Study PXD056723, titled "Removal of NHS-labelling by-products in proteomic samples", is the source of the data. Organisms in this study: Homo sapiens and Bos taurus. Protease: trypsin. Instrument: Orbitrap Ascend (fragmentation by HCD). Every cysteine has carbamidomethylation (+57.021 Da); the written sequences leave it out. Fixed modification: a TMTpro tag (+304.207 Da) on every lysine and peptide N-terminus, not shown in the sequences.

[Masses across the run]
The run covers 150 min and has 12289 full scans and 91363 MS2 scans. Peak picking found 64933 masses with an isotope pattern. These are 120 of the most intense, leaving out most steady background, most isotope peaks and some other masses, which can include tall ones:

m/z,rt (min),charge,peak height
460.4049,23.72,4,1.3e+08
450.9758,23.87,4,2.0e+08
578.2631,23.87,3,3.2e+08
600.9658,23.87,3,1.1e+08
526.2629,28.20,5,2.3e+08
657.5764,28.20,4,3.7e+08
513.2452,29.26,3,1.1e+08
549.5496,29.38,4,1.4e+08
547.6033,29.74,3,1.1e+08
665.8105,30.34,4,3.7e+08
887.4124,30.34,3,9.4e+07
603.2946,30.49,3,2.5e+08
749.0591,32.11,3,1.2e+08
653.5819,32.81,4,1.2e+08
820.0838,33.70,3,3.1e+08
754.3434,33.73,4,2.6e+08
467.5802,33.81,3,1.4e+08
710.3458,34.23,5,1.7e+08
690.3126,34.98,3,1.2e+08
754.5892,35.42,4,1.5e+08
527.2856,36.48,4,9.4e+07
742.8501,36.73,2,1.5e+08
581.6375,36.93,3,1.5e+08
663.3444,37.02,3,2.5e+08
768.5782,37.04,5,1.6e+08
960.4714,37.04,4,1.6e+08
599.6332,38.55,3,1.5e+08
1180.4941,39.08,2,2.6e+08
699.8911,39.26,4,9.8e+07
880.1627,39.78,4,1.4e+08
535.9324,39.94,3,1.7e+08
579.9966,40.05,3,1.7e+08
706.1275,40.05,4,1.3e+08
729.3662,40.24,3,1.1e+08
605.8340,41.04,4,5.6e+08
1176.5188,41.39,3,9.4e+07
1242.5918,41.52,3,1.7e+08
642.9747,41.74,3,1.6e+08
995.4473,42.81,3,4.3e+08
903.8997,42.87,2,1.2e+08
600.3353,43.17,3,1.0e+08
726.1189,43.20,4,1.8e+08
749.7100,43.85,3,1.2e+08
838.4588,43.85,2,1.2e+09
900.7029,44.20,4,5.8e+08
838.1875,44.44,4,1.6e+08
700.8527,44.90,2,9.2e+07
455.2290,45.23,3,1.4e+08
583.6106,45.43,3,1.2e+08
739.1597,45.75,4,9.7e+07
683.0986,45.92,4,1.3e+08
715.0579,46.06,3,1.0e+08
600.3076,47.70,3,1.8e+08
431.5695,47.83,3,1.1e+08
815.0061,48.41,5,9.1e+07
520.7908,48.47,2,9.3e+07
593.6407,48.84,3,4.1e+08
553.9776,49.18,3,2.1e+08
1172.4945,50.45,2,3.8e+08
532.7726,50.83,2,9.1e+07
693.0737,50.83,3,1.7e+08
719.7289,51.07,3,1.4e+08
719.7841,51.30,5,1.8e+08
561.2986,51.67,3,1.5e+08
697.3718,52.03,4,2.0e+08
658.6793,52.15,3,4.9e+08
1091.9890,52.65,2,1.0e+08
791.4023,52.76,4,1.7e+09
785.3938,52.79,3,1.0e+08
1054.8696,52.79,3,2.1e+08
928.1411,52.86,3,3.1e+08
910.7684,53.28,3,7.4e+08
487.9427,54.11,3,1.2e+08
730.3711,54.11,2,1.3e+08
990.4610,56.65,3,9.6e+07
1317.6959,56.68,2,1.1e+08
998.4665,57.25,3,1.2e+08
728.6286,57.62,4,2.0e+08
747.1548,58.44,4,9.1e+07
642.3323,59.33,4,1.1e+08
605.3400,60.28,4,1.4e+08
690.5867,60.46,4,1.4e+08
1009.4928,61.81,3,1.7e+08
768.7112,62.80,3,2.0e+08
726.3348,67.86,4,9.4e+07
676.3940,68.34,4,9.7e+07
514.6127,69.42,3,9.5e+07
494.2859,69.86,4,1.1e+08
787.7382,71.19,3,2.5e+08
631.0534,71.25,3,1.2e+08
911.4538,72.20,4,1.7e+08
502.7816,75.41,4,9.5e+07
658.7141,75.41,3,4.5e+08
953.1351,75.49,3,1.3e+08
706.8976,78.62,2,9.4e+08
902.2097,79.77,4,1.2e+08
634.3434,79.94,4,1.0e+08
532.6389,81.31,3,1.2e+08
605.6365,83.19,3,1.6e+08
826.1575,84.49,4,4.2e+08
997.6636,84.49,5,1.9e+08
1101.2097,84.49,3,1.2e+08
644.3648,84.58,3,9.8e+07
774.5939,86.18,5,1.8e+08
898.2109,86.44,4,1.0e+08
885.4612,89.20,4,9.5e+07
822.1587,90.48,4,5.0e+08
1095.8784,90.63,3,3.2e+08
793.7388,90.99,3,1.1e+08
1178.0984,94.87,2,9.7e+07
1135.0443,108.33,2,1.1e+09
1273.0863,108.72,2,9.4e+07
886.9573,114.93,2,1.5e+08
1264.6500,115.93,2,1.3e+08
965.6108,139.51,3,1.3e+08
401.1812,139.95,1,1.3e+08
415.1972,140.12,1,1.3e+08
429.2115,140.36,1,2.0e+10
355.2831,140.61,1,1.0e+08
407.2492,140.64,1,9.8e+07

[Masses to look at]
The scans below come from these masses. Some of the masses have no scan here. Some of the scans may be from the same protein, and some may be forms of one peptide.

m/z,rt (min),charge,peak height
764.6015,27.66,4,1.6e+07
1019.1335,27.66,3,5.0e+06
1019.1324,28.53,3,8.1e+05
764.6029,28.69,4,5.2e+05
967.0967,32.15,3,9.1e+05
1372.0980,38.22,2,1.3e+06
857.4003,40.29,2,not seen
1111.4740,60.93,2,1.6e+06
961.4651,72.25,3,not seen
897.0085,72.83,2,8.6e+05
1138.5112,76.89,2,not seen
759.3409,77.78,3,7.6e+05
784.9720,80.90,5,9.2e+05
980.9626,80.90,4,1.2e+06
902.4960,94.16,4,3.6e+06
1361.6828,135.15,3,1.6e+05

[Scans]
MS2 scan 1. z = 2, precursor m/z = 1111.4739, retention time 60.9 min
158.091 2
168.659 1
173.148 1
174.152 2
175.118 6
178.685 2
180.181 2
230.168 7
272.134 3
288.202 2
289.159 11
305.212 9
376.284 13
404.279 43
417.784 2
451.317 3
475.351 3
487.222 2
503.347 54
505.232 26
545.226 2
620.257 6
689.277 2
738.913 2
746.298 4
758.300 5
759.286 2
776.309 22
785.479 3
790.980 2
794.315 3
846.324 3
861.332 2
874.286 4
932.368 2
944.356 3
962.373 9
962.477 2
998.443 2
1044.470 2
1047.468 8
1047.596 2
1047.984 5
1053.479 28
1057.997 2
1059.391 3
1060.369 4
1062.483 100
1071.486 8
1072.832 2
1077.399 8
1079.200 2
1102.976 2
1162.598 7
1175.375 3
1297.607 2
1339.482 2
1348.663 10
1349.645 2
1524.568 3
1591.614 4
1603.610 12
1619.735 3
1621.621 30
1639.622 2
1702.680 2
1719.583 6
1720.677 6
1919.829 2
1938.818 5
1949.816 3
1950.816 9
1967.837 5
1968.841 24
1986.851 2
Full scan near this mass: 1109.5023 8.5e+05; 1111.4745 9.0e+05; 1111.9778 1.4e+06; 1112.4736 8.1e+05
Suggested sequence: VVPGQFDDADSS[Phospho]DSENR (0.85); VVPGQFDDADS[Phospho]SDSENR (0.15)
From: Serine/threonine-protein kinase RIO1 (RIOK1, Q9BRS2)
Interpreted peaks (first sequence): 1062.483 [precursor-98^2]; 503.347 [b2]; 404.279 [b1]; 1621.621 [y15-98]; 505.232 [y4]; 776.309 [y7-98]; 376.284 [a1]; 289.159 [y2]; 1348.663 [b10]; 962.373 [y9-98]; 305.212 [whole tag]; 1077.399 [y10-98]; 1162.598 [b8]; 620.257 [y5]; 1720.677 [y16-98]; 175.118 [y1]; 874.286 [y7]; 1619.735 [b13-98]; 475.351 [a2]; 272.134 [y2-17]; 1175.375 [y10]; 1524.568 [y14-98]; 785.479 [b5]; 158.091 [y1-17]; 1339.482 [y12-98]; 487.222 [y4-18]; 689.277 [y6-98]

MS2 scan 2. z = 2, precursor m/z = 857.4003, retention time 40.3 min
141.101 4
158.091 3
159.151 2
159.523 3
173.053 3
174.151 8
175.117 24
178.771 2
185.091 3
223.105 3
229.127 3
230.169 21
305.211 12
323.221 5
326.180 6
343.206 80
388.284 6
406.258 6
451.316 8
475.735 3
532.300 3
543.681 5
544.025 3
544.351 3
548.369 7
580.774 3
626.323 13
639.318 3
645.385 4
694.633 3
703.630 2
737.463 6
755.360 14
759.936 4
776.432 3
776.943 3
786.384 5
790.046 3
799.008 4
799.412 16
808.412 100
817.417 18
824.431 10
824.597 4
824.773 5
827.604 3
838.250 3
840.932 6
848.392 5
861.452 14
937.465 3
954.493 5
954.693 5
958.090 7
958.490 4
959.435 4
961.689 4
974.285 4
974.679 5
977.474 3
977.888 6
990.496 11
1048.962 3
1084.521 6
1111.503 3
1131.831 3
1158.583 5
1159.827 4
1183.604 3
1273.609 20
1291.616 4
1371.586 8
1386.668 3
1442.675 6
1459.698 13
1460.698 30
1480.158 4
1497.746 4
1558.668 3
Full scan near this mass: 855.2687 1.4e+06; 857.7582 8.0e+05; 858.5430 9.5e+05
Suggested sequence: TGS[Phospho]LTDEPADPAR (0.98)
From: Codanin-1 (CDAN1, Q8IWY9)
Interpreted peaks: 808.412 [precursor-98^2]; 343.206 [y3]; 175.117 [y1]; 1273.609 [b10-98]; 861.452 [b6-98]; 755.360 [y7]; 626.323 [y6]; 305.211 [whole tag]; 990.496 [b7-98]; 1371.586 [b10]; 1084.521 [y10]; 326.180 [y3-17]; 406.258 [b1]; 848.392 [precursor-18^2]; 1158.583 [b9-98]; 959.435 [b6]; 645.385 [b4-98]; 532.300 [b3-98]; 158.091 [y1-17]; 229.127 [y2-17]

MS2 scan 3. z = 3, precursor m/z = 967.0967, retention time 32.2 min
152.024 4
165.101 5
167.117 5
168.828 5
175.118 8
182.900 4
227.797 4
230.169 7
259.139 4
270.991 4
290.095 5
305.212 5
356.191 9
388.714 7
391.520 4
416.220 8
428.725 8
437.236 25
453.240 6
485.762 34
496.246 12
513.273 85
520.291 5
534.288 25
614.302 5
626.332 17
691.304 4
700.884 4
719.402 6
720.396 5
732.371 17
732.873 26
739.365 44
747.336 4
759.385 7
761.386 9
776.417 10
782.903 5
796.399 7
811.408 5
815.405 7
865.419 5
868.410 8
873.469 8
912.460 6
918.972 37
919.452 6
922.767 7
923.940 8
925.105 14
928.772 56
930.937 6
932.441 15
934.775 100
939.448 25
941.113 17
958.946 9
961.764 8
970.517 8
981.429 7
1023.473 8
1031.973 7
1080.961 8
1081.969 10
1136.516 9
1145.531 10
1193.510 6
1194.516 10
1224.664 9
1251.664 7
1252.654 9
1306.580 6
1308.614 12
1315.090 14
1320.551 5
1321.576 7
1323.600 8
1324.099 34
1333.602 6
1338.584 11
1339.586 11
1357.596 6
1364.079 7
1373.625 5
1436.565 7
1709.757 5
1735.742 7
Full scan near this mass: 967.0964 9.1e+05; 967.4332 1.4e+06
Suggested sequence: REEGPPPPSPDGASS[Phospho]DAEPEPPSGR (0.60); REEGPPPPSPDGAS[Phospho]SDAEPEPPSGR (0.40)
From: Structural maintenance of chromosomes protein 4 (SMC4, Q9NTJ3)
Interpreted peaks (first sequence): 513.273 [y5]; 739.365 [y7]; 485.762 [b6^2]; 732.873 [b11^2 M+1]; 437.236 [b5^2]; 939.448 [y9]; 534.288 [b7^2]; 732.371 [b11^2]; 626.332 [b9^2]; 496.246 [y5-17]; 1339.586 [y14-98 M+1]; 1338.584 [y14-98]; 776.417 [b4]; 1081.969 [y22-18^2]; 428.725 [b5-17^2]; 970.517 [b6]; 416.220 [y4]; 175.118 [y1]; 1080.961 [b18^2]; 873.469 [b5]; 868.410 [y8]; 1436.565 [y14]; 796.399 [b13^2]; 759.385 [b4-17]; 388.714 [b4^2]; 1251.664 [b9]; 1031.973 [b18-98^2]; 719.402 [b3]; 305.212 [whole tag]

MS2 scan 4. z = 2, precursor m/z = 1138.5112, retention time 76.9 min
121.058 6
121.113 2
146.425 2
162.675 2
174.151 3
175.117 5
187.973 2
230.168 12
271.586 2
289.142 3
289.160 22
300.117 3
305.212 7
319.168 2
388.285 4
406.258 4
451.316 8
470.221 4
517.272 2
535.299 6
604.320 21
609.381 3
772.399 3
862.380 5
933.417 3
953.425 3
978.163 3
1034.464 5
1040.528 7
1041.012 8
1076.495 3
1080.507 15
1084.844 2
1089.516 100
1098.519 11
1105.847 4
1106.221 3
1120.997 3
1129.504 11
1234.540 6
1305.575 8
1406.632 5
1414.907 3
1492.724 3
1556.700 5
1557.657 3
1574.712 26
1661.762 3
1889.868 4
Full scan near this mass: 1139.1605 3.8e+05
Suggested sequence: TES[Phospho]PATAAETASEELDNR (0.99)
From: Structural maintenance of chromosomes protein 4 (SMC4, Q9NTJ3)
Interpreted peaks: 1089.516 [precursor-98^2]; 1574.712 [y15]; 289.160 [y2]; 604.320 [b3-98]; 1129.504 [precursor-18^2]; 1305.575 [y12]; 305.212 [whole tag]; 535.299 [b2]; 1234.540 [y11]; 1034.464 [y9]; 1406.632 [y13]; 1556.700 [y15-18]; 175.117 [y1]; 862.380 [y7]; 1889.868 [b16-98]; 406.258 [b1]; 1661.762 [b14-98]; 933.417 [y8]; 953.425 [b6-18]; 517.272 [y4]

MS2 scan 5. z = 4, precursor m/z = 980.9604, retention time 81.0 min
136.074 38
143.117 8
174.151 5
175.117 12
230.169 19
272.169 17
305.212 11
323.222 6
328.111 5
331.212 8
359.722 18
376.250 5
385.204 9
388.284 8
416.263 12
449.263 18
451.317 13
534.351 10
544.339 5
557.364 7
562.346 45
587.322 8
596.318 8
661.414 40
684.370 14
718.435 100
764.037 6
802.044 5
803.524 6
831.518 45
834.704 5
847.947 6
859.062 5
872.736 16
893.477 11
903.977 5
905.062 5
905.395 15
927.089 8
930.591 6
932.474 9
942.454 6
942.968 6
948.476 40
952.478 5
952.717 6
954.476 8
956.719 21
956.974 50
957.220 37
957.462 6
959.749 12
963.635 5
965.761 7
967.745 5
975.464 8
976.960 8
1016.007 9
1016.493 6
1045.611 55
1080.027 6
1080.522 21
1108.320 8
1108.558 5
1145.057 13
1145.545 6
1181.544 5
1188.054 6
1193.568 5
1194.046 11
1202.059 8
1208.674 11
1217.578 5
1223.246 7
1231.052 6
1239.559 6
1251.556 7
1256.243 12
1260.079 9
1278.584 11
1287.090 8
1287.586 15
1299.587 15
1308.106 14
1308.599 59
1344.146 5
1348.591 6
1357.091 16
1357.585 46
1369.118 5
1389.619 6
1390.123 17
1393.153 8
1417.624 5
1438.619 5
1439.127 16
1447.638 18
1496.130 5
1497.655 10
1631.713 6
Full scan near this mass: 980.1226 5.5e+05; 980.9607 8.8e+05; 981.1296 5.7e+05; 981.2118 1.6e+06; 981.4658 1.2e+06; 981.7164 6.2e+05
Suggested sequence: GSLVGLVDYPDDEEEDEEEESS[Phospho]PRKRPR (0.80); GSLVGLVDYPDDEEEDEEEES[Phospho]SPRKRPR (0.20)
From: Serine/threonine-protein phosphatase 4 regulatory subunit 3B (PPP4R3B, Q5MIZ7)
Interpreted peaks (first sequence): 718.435 [b5]; 1045.611 [b8]; 1357.585 [y19^2 M+1]; 562.346 [b3]; 831.518 [b6]; 661.414 [b4]; 136.074 [Y immonium]; 449.263 [b2]; 272.169 [y2]; 1390.123 [y20-98^2 M+1]; 1357.091 [y19^2]; 1308.106 [y19-98^2]; 684.370 [y8^2]; 175.117 [y1]; 305.212 [whole tag]; 1208.674 [b9]; 893.477 [y12-98^2]; 534.351 [a3]; 385.204 [internal GLVD]; 1202.059 [y17-98^2]; 557.364 [y6^2]; 930.591 [b7]; 803.524 [a6]; 1080.027 [y15-98^2]; 1389.619 [y20-98^2]; 942.454 [y12^2]; 1496.130 [y21^2]; 544.339 [b3-18]; 328.111 [internal PDD]; 1438.619 [y20^2]; 905.062 [y19^3]

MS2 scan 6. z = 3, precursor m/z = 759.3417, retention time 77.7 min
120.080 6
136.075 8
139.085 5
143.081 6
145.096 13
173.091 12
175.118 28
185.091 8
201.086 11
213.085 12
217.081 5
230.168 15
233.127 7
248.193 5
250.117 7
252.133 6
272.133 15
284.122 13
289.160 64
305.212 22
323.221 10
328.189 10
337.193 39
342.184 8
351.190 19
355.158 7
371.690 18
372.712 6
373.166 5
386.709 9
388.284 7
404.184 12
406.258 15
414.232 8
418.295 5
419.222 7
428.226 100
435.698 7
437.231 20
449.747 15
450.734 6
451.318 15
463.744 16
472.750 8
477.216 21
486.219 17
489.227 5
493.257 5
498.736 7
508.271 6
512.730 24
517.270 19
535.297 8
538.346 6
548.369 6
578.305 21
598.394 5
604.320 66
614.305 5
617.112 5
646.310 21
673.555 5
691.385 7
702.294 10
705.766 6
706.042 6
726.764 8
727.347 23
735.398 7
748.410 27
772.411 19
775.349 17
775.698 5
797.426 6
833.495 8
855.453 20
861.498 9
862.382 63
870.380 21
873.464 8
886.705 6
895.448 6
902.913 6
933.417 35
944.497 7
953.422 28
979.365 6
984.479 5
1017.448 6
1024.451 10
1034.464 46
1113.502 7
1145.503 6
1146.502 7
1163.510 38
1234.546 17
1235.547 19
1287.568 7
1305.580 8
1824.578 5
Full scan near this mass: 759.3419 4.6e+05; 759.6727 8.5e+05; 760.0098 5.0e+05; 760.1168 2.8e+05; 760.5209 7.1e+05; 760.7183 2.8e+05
Same neutral mass as scan 4, in a different charge state. Shared peaks include that scan's y1, y2, y4, y7, y8, y9, y11 and y12.
Suggested sequence: TES[Phospho]PATAAETASEELDNR (0.99)
From: Structural maintenance of chromosomes protein 4 (SMC4, Q9NTJ3)
Interpreted peaks: 604.320 [b3-98]; 289.160 [y2]; 862.382 [y7]; 1034.464 [y9]; 1163.510 [y10]; 933.417 [y8]; 953.422 [b6-18]; 175.118 [y1]; 305.212 [whole tag]; 646.310 [y5]; 870.380 [b5]; 1235.547 [y11 M+1]; 517.270 [y4]; 772.411 [b5-98]; 775.349 [y6]; 1234.546 [y11]; 406.258 [b1]; 272.133 [y2-17]; 145.096 [internal AT-28]; 404.184 [y3]; 173.091 [internal AT]; 201.086 [internal AE]; 702.294 [b3]; 1024.451 [b7-18]; 873.464 [b6-98]; 535.297 [b2]; 1305.580 [y12]; 944.497 [b7-98]; 1146.502 [y10-18 M+1]; 1287.568 [y12-18]; 1113.502 [b8]; 1145.503 [y10-18]; 143.081 [internal AA]; 1017.448 [y9-17]; 217.081 [internal SE]; 373.166 [internal TAAE]

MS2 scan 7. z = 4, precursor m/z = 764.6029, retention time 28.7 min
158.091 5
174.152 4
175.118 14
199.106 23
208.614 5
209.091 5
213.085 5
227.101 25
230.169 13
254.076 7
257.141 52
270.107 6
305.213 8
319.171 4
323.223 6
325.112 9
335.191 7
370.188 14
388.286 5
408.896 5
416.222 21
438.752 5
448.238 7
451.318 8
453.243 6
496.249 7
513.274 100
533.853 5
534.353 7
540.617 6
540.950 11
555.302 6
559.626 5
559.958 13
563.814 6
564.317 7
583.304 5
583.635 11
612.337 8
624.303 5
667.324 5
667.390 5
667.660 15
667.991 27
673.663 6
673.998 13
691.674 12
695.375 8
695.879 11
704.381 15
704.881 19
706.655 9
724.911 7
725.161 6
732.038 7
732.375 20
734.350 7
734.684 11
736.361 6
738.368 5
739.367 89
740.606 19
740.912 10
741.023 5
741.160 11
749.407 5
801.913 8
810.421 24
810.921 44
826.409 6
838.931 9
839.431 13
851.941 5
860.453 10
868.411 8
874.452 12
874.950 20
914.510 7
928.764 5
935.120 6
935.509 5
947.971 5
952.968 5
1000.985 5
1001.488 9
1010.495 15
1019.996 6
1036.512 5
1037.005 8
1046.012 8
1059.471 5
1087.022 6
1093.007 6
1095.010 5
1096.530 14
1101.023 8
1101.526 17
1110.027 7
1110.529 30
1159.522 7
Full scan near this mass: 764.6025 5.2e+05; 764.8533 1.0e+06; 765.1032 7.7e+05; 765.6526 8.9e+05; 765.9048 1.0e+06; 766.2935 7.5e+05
Suggested sequence: RREEGPPPPSPDGASS[Phospho]DAEPEPPSGR (0.65); RREEGPPPPSPDGAS[Phospho]SDAEPEPPSGR (0.35)
From: Structural maintenance of chromosomes protein 4 (SMC4, Q9NTJ3)
Interpreted peaks (first sequence): 513.274 [y5]; 739.367 [y7]; 257.141 [y5^2]; 810.921 [b12^2 M+1]; 227.101 [internal EP]; 810.421 [b12^2]; 199.106 [internal EP-28]; 416.222 [y4]; 874.950 [b14^2 M+1]; 704.881 [b10^2 M+1]; 704.381 [b10^2]; 370.188 [y7^2]; 175.118 [y1]; 839.431 [b13^2 M+1]; 874.452 [b14^2]; 695.879 [b10-18^2 M+1]; 540.950 [b12^3 M+1]; 838.931 [b13^2]; 612.337 [b8^2]; 868.411 [y8]; 801.913 [b12-17^2]; 695.375 [b10-18^2]; 305.213 [whole tag]; 914.510 [b5-18]; 496.249 [y5-17]; 564.317 [b7^2 M+1]; 1110.027 [b19-98^2]; 270.107 [internal PDG]; 555.302 [b7-17^2]; 563.814 [b7^2]; 540.617 [b12^3]; 213.085 [internal PD]; 158.091 [y1-17]; 208.614 [y4^2]; 559.626 [b13^3]; 209.091 [internal EP-18]; 624.303 [y6-18]; 583.304 [b14^3]; 319.171 [y3]

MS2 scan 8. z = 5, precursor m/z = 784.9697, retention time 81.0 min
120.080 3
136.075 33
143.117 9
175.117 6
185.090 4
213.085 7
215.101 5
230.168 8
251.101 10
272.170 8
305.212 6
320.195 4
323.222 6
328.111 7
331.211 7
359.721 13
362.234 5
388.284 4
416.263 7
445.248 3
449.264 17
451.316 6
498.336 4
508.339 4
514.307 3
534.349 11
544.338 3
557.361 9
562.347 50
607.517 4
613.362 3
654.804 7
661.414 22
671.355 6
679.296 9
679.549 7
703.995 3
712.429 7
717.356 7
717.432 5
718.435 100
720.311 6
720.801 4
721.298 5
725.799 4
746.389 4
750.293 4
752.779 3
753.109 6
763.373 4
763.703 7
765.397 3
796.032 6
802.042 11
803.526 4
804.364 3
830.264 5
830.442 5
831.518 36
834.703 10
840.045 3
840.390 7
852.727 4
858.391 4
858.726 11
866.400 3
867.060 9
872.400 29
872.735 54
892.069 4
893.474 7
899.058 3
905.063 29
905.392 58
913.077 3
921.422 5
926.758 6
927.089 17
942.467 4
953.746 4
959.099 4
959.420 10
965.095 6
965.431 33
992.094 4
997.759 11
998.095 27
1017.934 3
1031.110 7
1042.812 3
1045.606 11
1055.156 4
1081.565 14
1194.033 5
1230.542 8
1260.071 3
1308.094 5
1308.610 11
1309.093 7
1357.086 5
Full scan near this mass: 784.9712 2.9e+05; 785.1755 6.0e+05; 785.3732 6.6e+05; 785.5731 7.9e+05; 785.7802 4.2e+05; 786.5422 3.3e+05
Suggested sequence: GSLVGLVDYPDDEEEDEEEESS[Phospho]PRKRPR (0.80); GSLVGLVDYPDDEEEDEEEES[Phospho]SPRKRPR (0.20)
From: Serine/threonine-protein phosphatase 4 regulatory subunit 3B (PPP4R3B, Q5MIZ7)
Interpreted peaks (first sequence): 718.435 [b5]; 905.392 [y19^3 M+1]; 562.347 [b3]; 831.518 [b6]; 136.075 [Y immonium]; 905.063 [y19^3]; 998.095 [y21^3 M+1]; 661.414 [b4]; 449.264 [b2]; 534.349 [a3]; 1045.606 [b8]; 997.759 [y21^3]; 959.420 [y20^3]; 557.361 [y6^2]; 272.170 [y2]; 893.474 [y12-98^2]; 328.111 [internal PDD]; 175.117 [y1]; 796.032 [y16^3]; 305.212 [whole tag]; 1357.086 [y19^2]; 362.234 [b1]; 1308.094 [y19-98^2]; 803.526 [a6]; 942.467 [y12^2]; 544.338 [b3-18]

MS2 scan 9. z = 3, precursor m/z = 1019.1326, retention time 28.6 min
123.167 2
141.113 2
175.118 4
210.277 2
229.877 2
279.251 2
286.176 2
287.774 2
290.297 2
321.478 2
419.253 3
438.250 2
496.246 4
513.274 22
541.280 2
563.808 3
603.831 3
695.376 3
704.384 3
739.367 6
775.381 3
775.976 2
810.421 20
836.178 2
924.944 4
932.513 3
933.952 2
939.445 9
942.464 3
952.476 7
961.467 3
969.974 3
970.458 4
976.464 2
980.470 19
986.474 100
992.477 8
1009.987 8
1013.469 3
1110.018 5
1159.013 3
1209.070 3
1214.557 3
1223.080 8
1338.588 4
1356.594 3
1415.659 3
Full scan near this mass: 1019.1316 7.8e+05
Suggested sequence: RREEGPPPPSPDGASS[Phospho]DAEPEPPSGR (0.45); RREEGPPPPSPDGAS[Phospho]SDAEPEPPSGR (0.40); RREEGPPPPS[Phospho]PDGASSDAEPEPPSGR (0.05)
From: Structural maintenance of chromosomes protein 4 (SMC4, Q9NTJ3)
Interpreted peaks (first sequence): 986.474 [precursor-98^3]; 513.274 [y5]; 810.421 [b12^2]; 939.445 [y9]; 1223.080 [b21-98^2]; 1009.987 [b17-98^2]; 952.476 [b16-98^2]; 739.367 [y7]; 1110.018 [b19-98^2]; 175.118 [y1]; 1338.588 [y14-98]; 496.246 [y5-17]; 695.376 [b10-18^2]; 932.513 [b5]; 1159.013 [b19^2]; 563.808 [b7^2]; 704.384 [b10^2]; 603.831 [b8-17^2]; 438.250 [b4^2]

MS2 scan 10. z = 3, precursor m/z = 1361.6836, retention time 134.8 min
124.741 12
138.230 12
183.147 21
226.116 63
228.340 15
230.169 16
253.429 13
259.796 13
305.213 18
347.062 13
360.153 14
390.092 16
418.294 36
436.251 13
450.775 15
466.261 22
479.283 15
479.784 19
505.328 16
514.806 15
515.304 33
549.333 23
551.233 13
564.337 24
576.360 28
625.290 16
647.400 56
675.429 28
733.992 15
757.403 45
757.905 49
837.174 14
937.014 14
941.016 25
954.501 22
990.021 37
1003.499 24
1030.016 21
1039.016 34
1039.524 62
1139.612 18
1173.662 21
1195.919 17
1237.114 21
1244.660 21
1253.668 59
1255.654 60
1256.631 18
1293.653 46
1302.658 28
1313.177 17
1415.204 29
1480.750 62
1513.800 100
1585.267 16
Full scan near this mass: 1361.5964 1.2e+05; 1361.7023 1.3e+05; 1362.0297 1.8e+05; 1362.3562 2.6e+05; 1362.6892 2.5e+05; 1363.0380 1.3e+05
Suggested sequence: LSAAPCIRPSSS[Phospho]PPTVAPASASLPQPILSNQGILGDE (0.60); LSAAPCIRPSS[Phospho]SPPTVAPASASLPQPILSNQGILGDE (0.15); LSAAPCIRPS[Phospho]SSPPTVAPASASLPQPILSNQGILGDE (0.15)
From: Isoform 4 of Nischarin (NISCH, Q9Y2I1-4)
Interpreted peaks (first sequence): 1513.800 [b12-98]; 226.116 [internal PQ]; 1039.524 [b17^2 M+1]; 1480.750 [y14]; 647.400 [b4]; 757.905 [b12-98^2 M+1]; 757.403 [b12-98^2]; 990.021 [b17-98^2]; 418.294 [b1]; 1039.016 [b17^2]; 576.360 [b3]; 1003.499 [b16^2]; 549.333 [internal PQPIL]; 466.261 [internal PPTVA]; 1173.662 [b8]; 1030.016 [b17-18^2]; 305.213 [whole tag]; 505.328 [b2]; 436.251 [internal LPQP]

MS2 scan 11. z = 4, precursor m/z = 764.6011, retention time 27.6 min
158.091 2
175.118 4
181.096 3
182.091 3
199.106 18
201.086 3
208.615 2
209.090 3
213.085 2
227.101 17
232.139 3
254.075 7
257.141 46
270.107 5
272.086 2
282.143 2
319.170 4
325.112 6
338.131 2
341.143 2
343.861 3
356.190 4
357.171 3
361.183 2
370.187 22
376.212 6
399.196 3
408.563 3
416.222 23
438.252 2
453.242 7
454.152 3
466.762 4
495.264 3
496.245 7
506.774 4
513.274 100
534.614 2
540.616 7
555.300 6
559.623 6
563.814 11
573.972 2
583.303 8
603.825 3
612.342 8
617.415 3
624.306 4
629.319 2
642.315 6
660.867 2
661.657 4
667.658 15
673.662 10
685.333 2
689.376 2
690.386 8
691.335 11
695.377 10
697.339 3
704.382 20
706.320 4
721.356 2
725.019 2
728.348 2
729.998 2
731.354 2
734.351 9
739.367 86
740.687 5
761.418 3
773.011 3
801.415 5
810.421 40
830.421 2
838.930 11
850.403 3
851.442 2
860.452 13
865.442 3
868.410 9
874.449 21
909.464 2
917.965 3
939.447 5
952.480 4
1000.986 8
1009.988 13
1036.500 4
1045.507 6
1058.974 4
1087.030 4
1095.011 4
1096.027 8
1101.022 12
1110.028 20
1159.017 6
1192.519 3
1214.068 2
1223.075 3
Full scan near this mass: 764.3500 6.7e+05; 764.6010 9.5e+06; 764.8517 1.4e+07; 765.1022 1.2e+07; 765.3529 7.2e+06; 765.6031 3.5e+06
Suggested sequence: RREEGPPPPSPDGASS[Phospho]DAEPEPPSGR (0.85); RREEGPPPPSPDGAS[Phospho]SDAEPEPPSGR (0.15)
From: Structural maintenance of chromosomes protein 4 (SMC4, Q9NTJ3)
Interpreted peaks (first sequence): 513.274 [y5]; 739.367 [y7]; 257.141 [y5^2]; 810.421 [b12^2]; 416.222 [y4]; 370.187 [y7^2]; 874.449 [b14^2]; 1110.028 [b19-98^2]; 704.382 [b10^2]; 199.106 [internal EP-28]; 227.101 [internal EP]; 1009.988 [b17-98^2]; 838.930 [b13^2]; 563.814 [b7^2]; 695.377 [b10-18^2]; 868.410 [y8]; 583.303 [b14^3]; 612.342 [b8^2]; 540.616 [b12^3]; 496.245 [y5-17]; 555.300 [b7-17^2]; 559.623 [b13^3]; 1045.507 [b18-98^2]; 376.212 [b7^3]; 642.315 [y6]; 1159.017 [b19^2]; 801.415 [b12-18^2]; 939.447 [y9]; 270.107 [internal PDG]; 952.480 [b16-98^2]; 319.170 [y3]; 706.320 [b17^3]; 175.118 [y1]; 624.306 [y6-18]; 506.774 [b6-17^2]; 1058.974 [b17^2]; 466.762 [b5^2]; 1223.075 [b21-98^2]; 617.415 [b2]; 343.861 [b6^3]; 850.403 [y8-18]; 232.139 [y2]; 865.442 [b14-18^2]; 209.090 [internal EP-18]; 603.825 [b8-17^2]; 917.965 [b15^2]; 399.196 [y4-17]; 408.563 [b8^3]; 773.011 [b19^3]; 495.264 [y5-18]; 201.086 [internal AE]; 361.183 [y7-18^2]; 208.615 [y4^2]; 341.143 [internal PDGA]; 830.421 [b13-17^2]; 438.252 [b4^2]; 721.356 [y7-18]; 158.091 [y1-17]; 213.085 [internal PD]; 660.867 [b9^2]; 282.143 [internal PPS]; 729.998 [b18^3]

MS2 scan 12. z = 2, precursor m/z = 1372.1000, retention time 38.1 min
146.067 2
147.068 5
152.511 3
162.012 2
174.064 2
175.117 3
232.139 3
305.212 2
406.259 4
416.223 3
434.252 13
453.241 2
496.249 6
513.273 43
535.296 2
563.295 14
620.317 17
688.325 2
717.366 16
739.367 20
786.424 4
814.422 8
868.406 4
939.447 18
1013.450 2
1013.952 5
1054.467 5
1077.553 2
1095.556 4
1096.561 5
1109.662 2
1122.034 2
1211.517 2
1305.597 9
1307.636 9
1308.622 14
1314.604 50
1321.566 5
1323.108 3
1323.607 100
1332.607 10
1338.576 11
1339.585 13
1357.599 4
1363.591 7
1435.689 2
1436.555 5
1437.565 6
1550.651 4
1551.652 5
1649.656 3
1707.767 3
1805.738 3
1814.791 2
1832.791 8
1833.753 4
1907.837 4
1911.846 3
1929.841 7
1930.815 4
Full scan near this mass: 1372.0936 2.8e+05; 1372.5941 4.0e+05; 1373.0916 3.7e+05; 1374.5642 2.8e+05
Against scan 11, the neutral mass is about 312.19 Da lighter. Recurring here: scan 11's y1, y2, y4, y5, y7, y8 and y9.
Suggested sequence: EEGPPPPSPDGASS[Phospho]DAEPEPPSGR (0.60); EEGPPPPSPDGAS[Phospho]SDAEPEPPSGR (0.40)
From: Structural maintenance of chromosomes protein 4 (SMC4, Q9NTJ3)
Interpreted peaks (first sequence): 513.273 [y5]; 739.367 [y7]; 939.447 [y9]; 620.317 [b3]; 717.366 [b4]; 563.295 [b2]; 434.252 [b1]; 1339.585 [y14-98 M+1]; 1338.576 [y14-98]; 1307.636 [b10]; 814.422 [b5]; 1363.591 [precursor-17^2]; 1437.565 [y14 M+1]; 496.249 [y5-17]; 1551.652 [y16-98 M+1]; 1436.555 [y14]; 1054.467 [y10]; 1096.561 [b8 M+1]; 786.424 [a5]; 868.406 [y8]; 1095.556 [b8]; 406.259 [a1]; 1550.651 [y16-98]; 416.223 [y4]; 1323.108 [precursor-98^2]; 175.117 [y1]; 232.139 [y2]; 1435.689 [b12]; 1077.553 [b8-18]; 535.296 [a2]; 305.212 [whole tag]; 1013.450 [y21-98^2]

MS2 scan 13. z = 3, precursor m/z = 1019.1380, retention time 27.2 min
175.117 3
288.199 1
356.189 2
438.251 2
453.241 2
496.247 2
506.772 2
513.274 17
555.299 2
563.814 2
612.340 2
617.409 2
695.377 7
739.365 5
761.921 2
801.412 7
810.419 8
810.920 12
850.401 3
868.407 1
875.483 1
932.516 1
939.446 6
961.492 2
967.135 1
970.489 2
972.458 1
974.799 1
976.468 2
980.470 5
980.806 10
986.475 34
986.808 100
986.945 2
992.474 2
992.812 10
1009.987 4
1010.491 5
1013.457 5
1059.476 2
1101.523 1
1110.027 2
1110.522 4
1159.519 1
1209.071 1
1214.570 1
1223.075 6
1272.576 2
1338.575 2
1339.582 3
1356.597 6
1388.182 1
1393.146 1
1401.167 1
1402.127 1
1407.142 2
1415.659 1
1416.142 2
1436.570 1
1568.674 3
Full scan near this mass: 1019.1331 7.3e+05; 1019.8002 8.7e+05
Same neutral mass as scan 11, in a different charge state and at about the same time. A modification may sit on another residue here, which would move the fragments between the two sites. Recurring here: that scan's b4^2, b7^2, b8^2, y1, y5, y7, y8 and y9.
Suggested sequence: RREEGPPPPS[Phospho]PDGASSDAEPEPPSGR (0.90)
From: Structural maintenance of chromosomes protein 4 (SMC4, Q9NTJ3)
Interpreted peaks: 986.808 [precursor-98^3 M+1]; 986.475 [precursor-98^3]; 513.274 [y5]; 801.412 [b12-98^2]; 695.377 [b10-98^2]; 939.446 [y9]; 1223.075 [b21-98^2]; 1356.597 [y14]; 1010.491 [b17-98^2 M+1]; 739.365 [y7]; 1013.457 [precursor-17^3]; 1110.522 [b19-98^2 M+1]; 1009.987 [b17-98^2]; 850.401 [b12^2]; 175.117 [y1]; 1339.582 [y14-18 M+1]; 1568.674 [y16]; 496.247 [y5-17]; 1338.575 [y14-18]; 1110.027 [b19-98^2]; 612.340 [b8^2]; 506.772 [b6-17^2]; 555.299 [b7-17^2]; 563.814 [b7^2]; 438.251 [b4^2]; 617.409 [b2]; 932.516 [b5]; 868.407 [y8]

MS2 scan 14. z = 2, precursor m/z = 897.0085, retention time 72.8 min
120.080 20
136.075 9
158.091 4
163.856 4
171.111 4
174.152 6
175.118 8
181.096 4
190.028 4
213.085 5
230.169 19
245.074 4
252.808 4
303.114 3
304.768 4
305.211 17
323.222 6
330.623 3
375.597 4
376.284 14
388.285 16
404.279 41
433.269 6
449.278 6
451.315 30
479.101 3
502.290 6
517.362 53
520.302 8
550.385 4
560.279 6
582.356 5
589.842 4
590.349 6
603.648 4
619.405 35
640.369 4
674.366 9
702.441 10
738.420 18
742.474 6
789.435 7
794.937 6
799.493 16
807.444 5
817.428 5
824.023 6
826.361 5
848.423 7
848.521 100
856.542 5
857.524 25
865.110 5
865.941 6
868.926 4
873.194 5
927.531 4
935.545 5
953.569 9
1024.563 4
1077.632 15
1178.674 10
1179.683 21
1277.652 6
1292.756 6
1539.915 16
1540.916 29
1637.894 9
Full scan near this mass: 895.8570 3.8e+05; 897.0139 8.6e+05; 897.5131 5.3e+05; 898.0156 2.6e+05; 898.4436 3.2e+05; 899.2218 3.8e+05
Suggested sequence: VLPQGPPT[Phospho]PAK (0.99)
From: Codanin-1 (CDAN1, Q8IWY9)
Interpreted peaks: 517.362 [b2]; 404.279 [b1]; 619.405 [y3]; 451.315 [y1]; 305.211 [whole tag]; 799.493 [b5]; 376.284 [a1]; 1178.674 [y9-98]; 702.441 [y4-98]; 953.569 [y7-98]; 742.474 [b4]; 589.842 [y9-98^2]

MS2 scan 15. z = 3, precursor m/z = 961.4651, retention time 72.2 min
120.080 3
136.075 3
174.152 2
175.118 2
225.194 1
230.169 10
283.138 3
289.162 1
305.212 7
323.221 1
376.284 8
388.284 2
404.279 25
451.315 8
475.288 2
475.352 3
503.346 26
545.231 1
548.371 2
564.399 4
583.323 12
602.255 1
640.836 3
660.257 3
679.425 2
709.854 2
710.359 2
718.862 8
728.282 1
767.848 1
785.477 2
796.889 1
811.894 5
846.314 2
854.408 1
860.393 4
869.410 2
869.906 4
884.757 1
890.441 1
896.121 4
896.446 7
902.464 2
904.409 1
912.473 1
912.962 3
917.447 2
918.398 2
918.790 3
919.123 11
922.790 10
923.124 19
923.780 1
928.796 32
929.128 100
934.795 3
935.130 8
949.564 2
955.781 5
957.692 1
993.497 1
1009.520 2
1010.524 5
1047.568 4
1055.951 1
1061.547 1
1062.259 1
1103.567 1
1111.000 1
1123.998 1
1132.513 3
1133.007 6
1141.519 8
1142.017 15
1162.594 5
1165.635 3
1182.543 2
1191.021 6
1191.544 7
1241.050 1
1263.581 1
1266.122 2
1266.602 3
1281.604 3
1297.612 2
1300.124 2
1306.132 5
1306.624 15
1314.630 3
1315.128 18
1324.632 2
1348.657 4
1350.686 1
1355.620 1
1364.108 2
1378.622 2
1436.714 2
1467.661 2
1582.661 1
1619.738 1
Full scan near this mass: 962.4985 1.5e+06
Relative to scan 1, the neutral mass is about 660.44 Da heavier. Recurring here: scan 1's b1, b2, b5, b8 and b10.
Suggested sequence: VVPGQFDDADSS[Phospho]DSENRDLK (0.60); VVPGQFDDADS[Phospho]SDSENRDLK (0.30)
From: Serine/threonine-protein kinase RIO1 (RIOK1, Q9BRS2)
Interpreted peaks (first sequence): 929.128 [precursor-98^3 M+1]; 928.796 [precursor-98^3]; 503.346 [b2]; 404.279 [b1]; 1142.017 [y18-98^2 M+1]; 583.323 [y7^2]; 1141.519 [y18-98^2]; 376.284 [a1]; 451.315 [y1]; 718.862 [y10-98^2]; 305.212 [whole tag]; 955.781 [precursor-17^3]; 1162.594 [b8]; 811.894 [y12-98^2]; 564.399 [y2]; 1348.657 [b10]; 1047.568 [b7]; 869.906 [y13-98^2 M+1]; 1165.635 [y7]; 640.836 [y8^2]; 283.138 [internal PGQ]; 120.080 [F immonium]; 475.352 [a2]; 660.257 [internal PGQFDD]; 869.410 [y13-98^2]; 1436.714 [y10-98]; 949.564 [y5]; 785.477 [b5]; 679.425 [y3]; 475.288 [y5^2]; 918.398 [y13^2]; 1111.000 [b18-98^2]; 1619.738 [b13-98]; 545.231 [internal PGQFD]; 767.848 [y10^2]

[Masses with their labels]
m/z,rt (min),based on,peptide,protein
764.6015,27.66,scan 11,RREEGPPPPSPDGASS[Phospho]DAEPEPPSGR (site uncertain),SMC4
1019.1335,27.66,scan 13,RREEGPPPPS[Phospho]PDGASSDAEPEPPSGR,SMC4
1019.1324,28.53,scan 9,RREEGPPPPSPDGASS[Phospho]DAEPEPPSGR (site uncertain),SMC4
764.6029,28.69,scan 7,RREEGPPPPSPDGASS[Phospho]DAEPEPPSGR (site uncertain),SMC4
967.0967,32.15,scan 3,REEGPPPPSPDGASS[Phospho]DAEPEPPSGR (site uncertain),SMC4
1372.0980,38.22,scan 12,EEGPPPPSPDGASS[Phospho]DAEPEPPSGR (site uncertain),SMC4
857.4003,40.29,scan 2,TGS[Phospho]LTDEPADPAR,CDAN1
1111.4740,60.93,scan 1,VVPGQFDDADSS[Phospho]DSENR (site uncertain),RIOK1
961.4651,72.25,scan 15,VVPGQFDDADSS[Phospho]DSENRDLK (site uncertain),RIOK1
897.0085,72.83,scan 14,VLPQGPPT[Phospho]PAK,CDAN1
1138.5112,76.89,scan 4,TES[Phospho]PATAAETASEELDNR,SMC4
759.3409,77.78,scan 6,TES[Phospho]PATAAETASEELDNR,SMC4
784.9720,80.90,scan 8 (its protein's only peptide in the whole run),GSLVGLVDYPDDEEEDEEEESS[Phospho]PRKRPR (site uncertain),PPP4R3B (rests on one peptide)
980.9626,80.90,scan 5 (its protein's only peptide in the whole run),GSLVGLVDYPDDEEEDEEEESS[Phospho]PRKRPR (site uncertain),PPP4R3B (rests on one peptide)
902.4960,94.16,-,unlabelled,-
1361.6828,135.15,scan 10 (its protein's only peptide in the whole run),LSAAPCIRPSSS[Phospho]PPTVAPASASLPQPILSNQGILGDE (site uncertain),NISCH (rests on one peptide)

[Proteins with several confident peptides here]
- Scans 1 and 15: 2 peptides of Serine/threonine-protein kinase RIO1 (RIOK1, Q9BRS2). These scans cover residues 11-30 of its 568 residues.
- Scans 2 and 14: 2 peptides of Codanin-1 (CDAN1, Q8IWY9). These scans cover residues 64-74 and 283-295 of its 1227 residues.
- Scans 3, 4, 6, 7, 9, 11, 12 and 13: 4 peptides of Structural maintenance of chromosomes protein 4 (SMC4, Q9NTJ3). These scans cover residues 13-56 of its 1288 residues.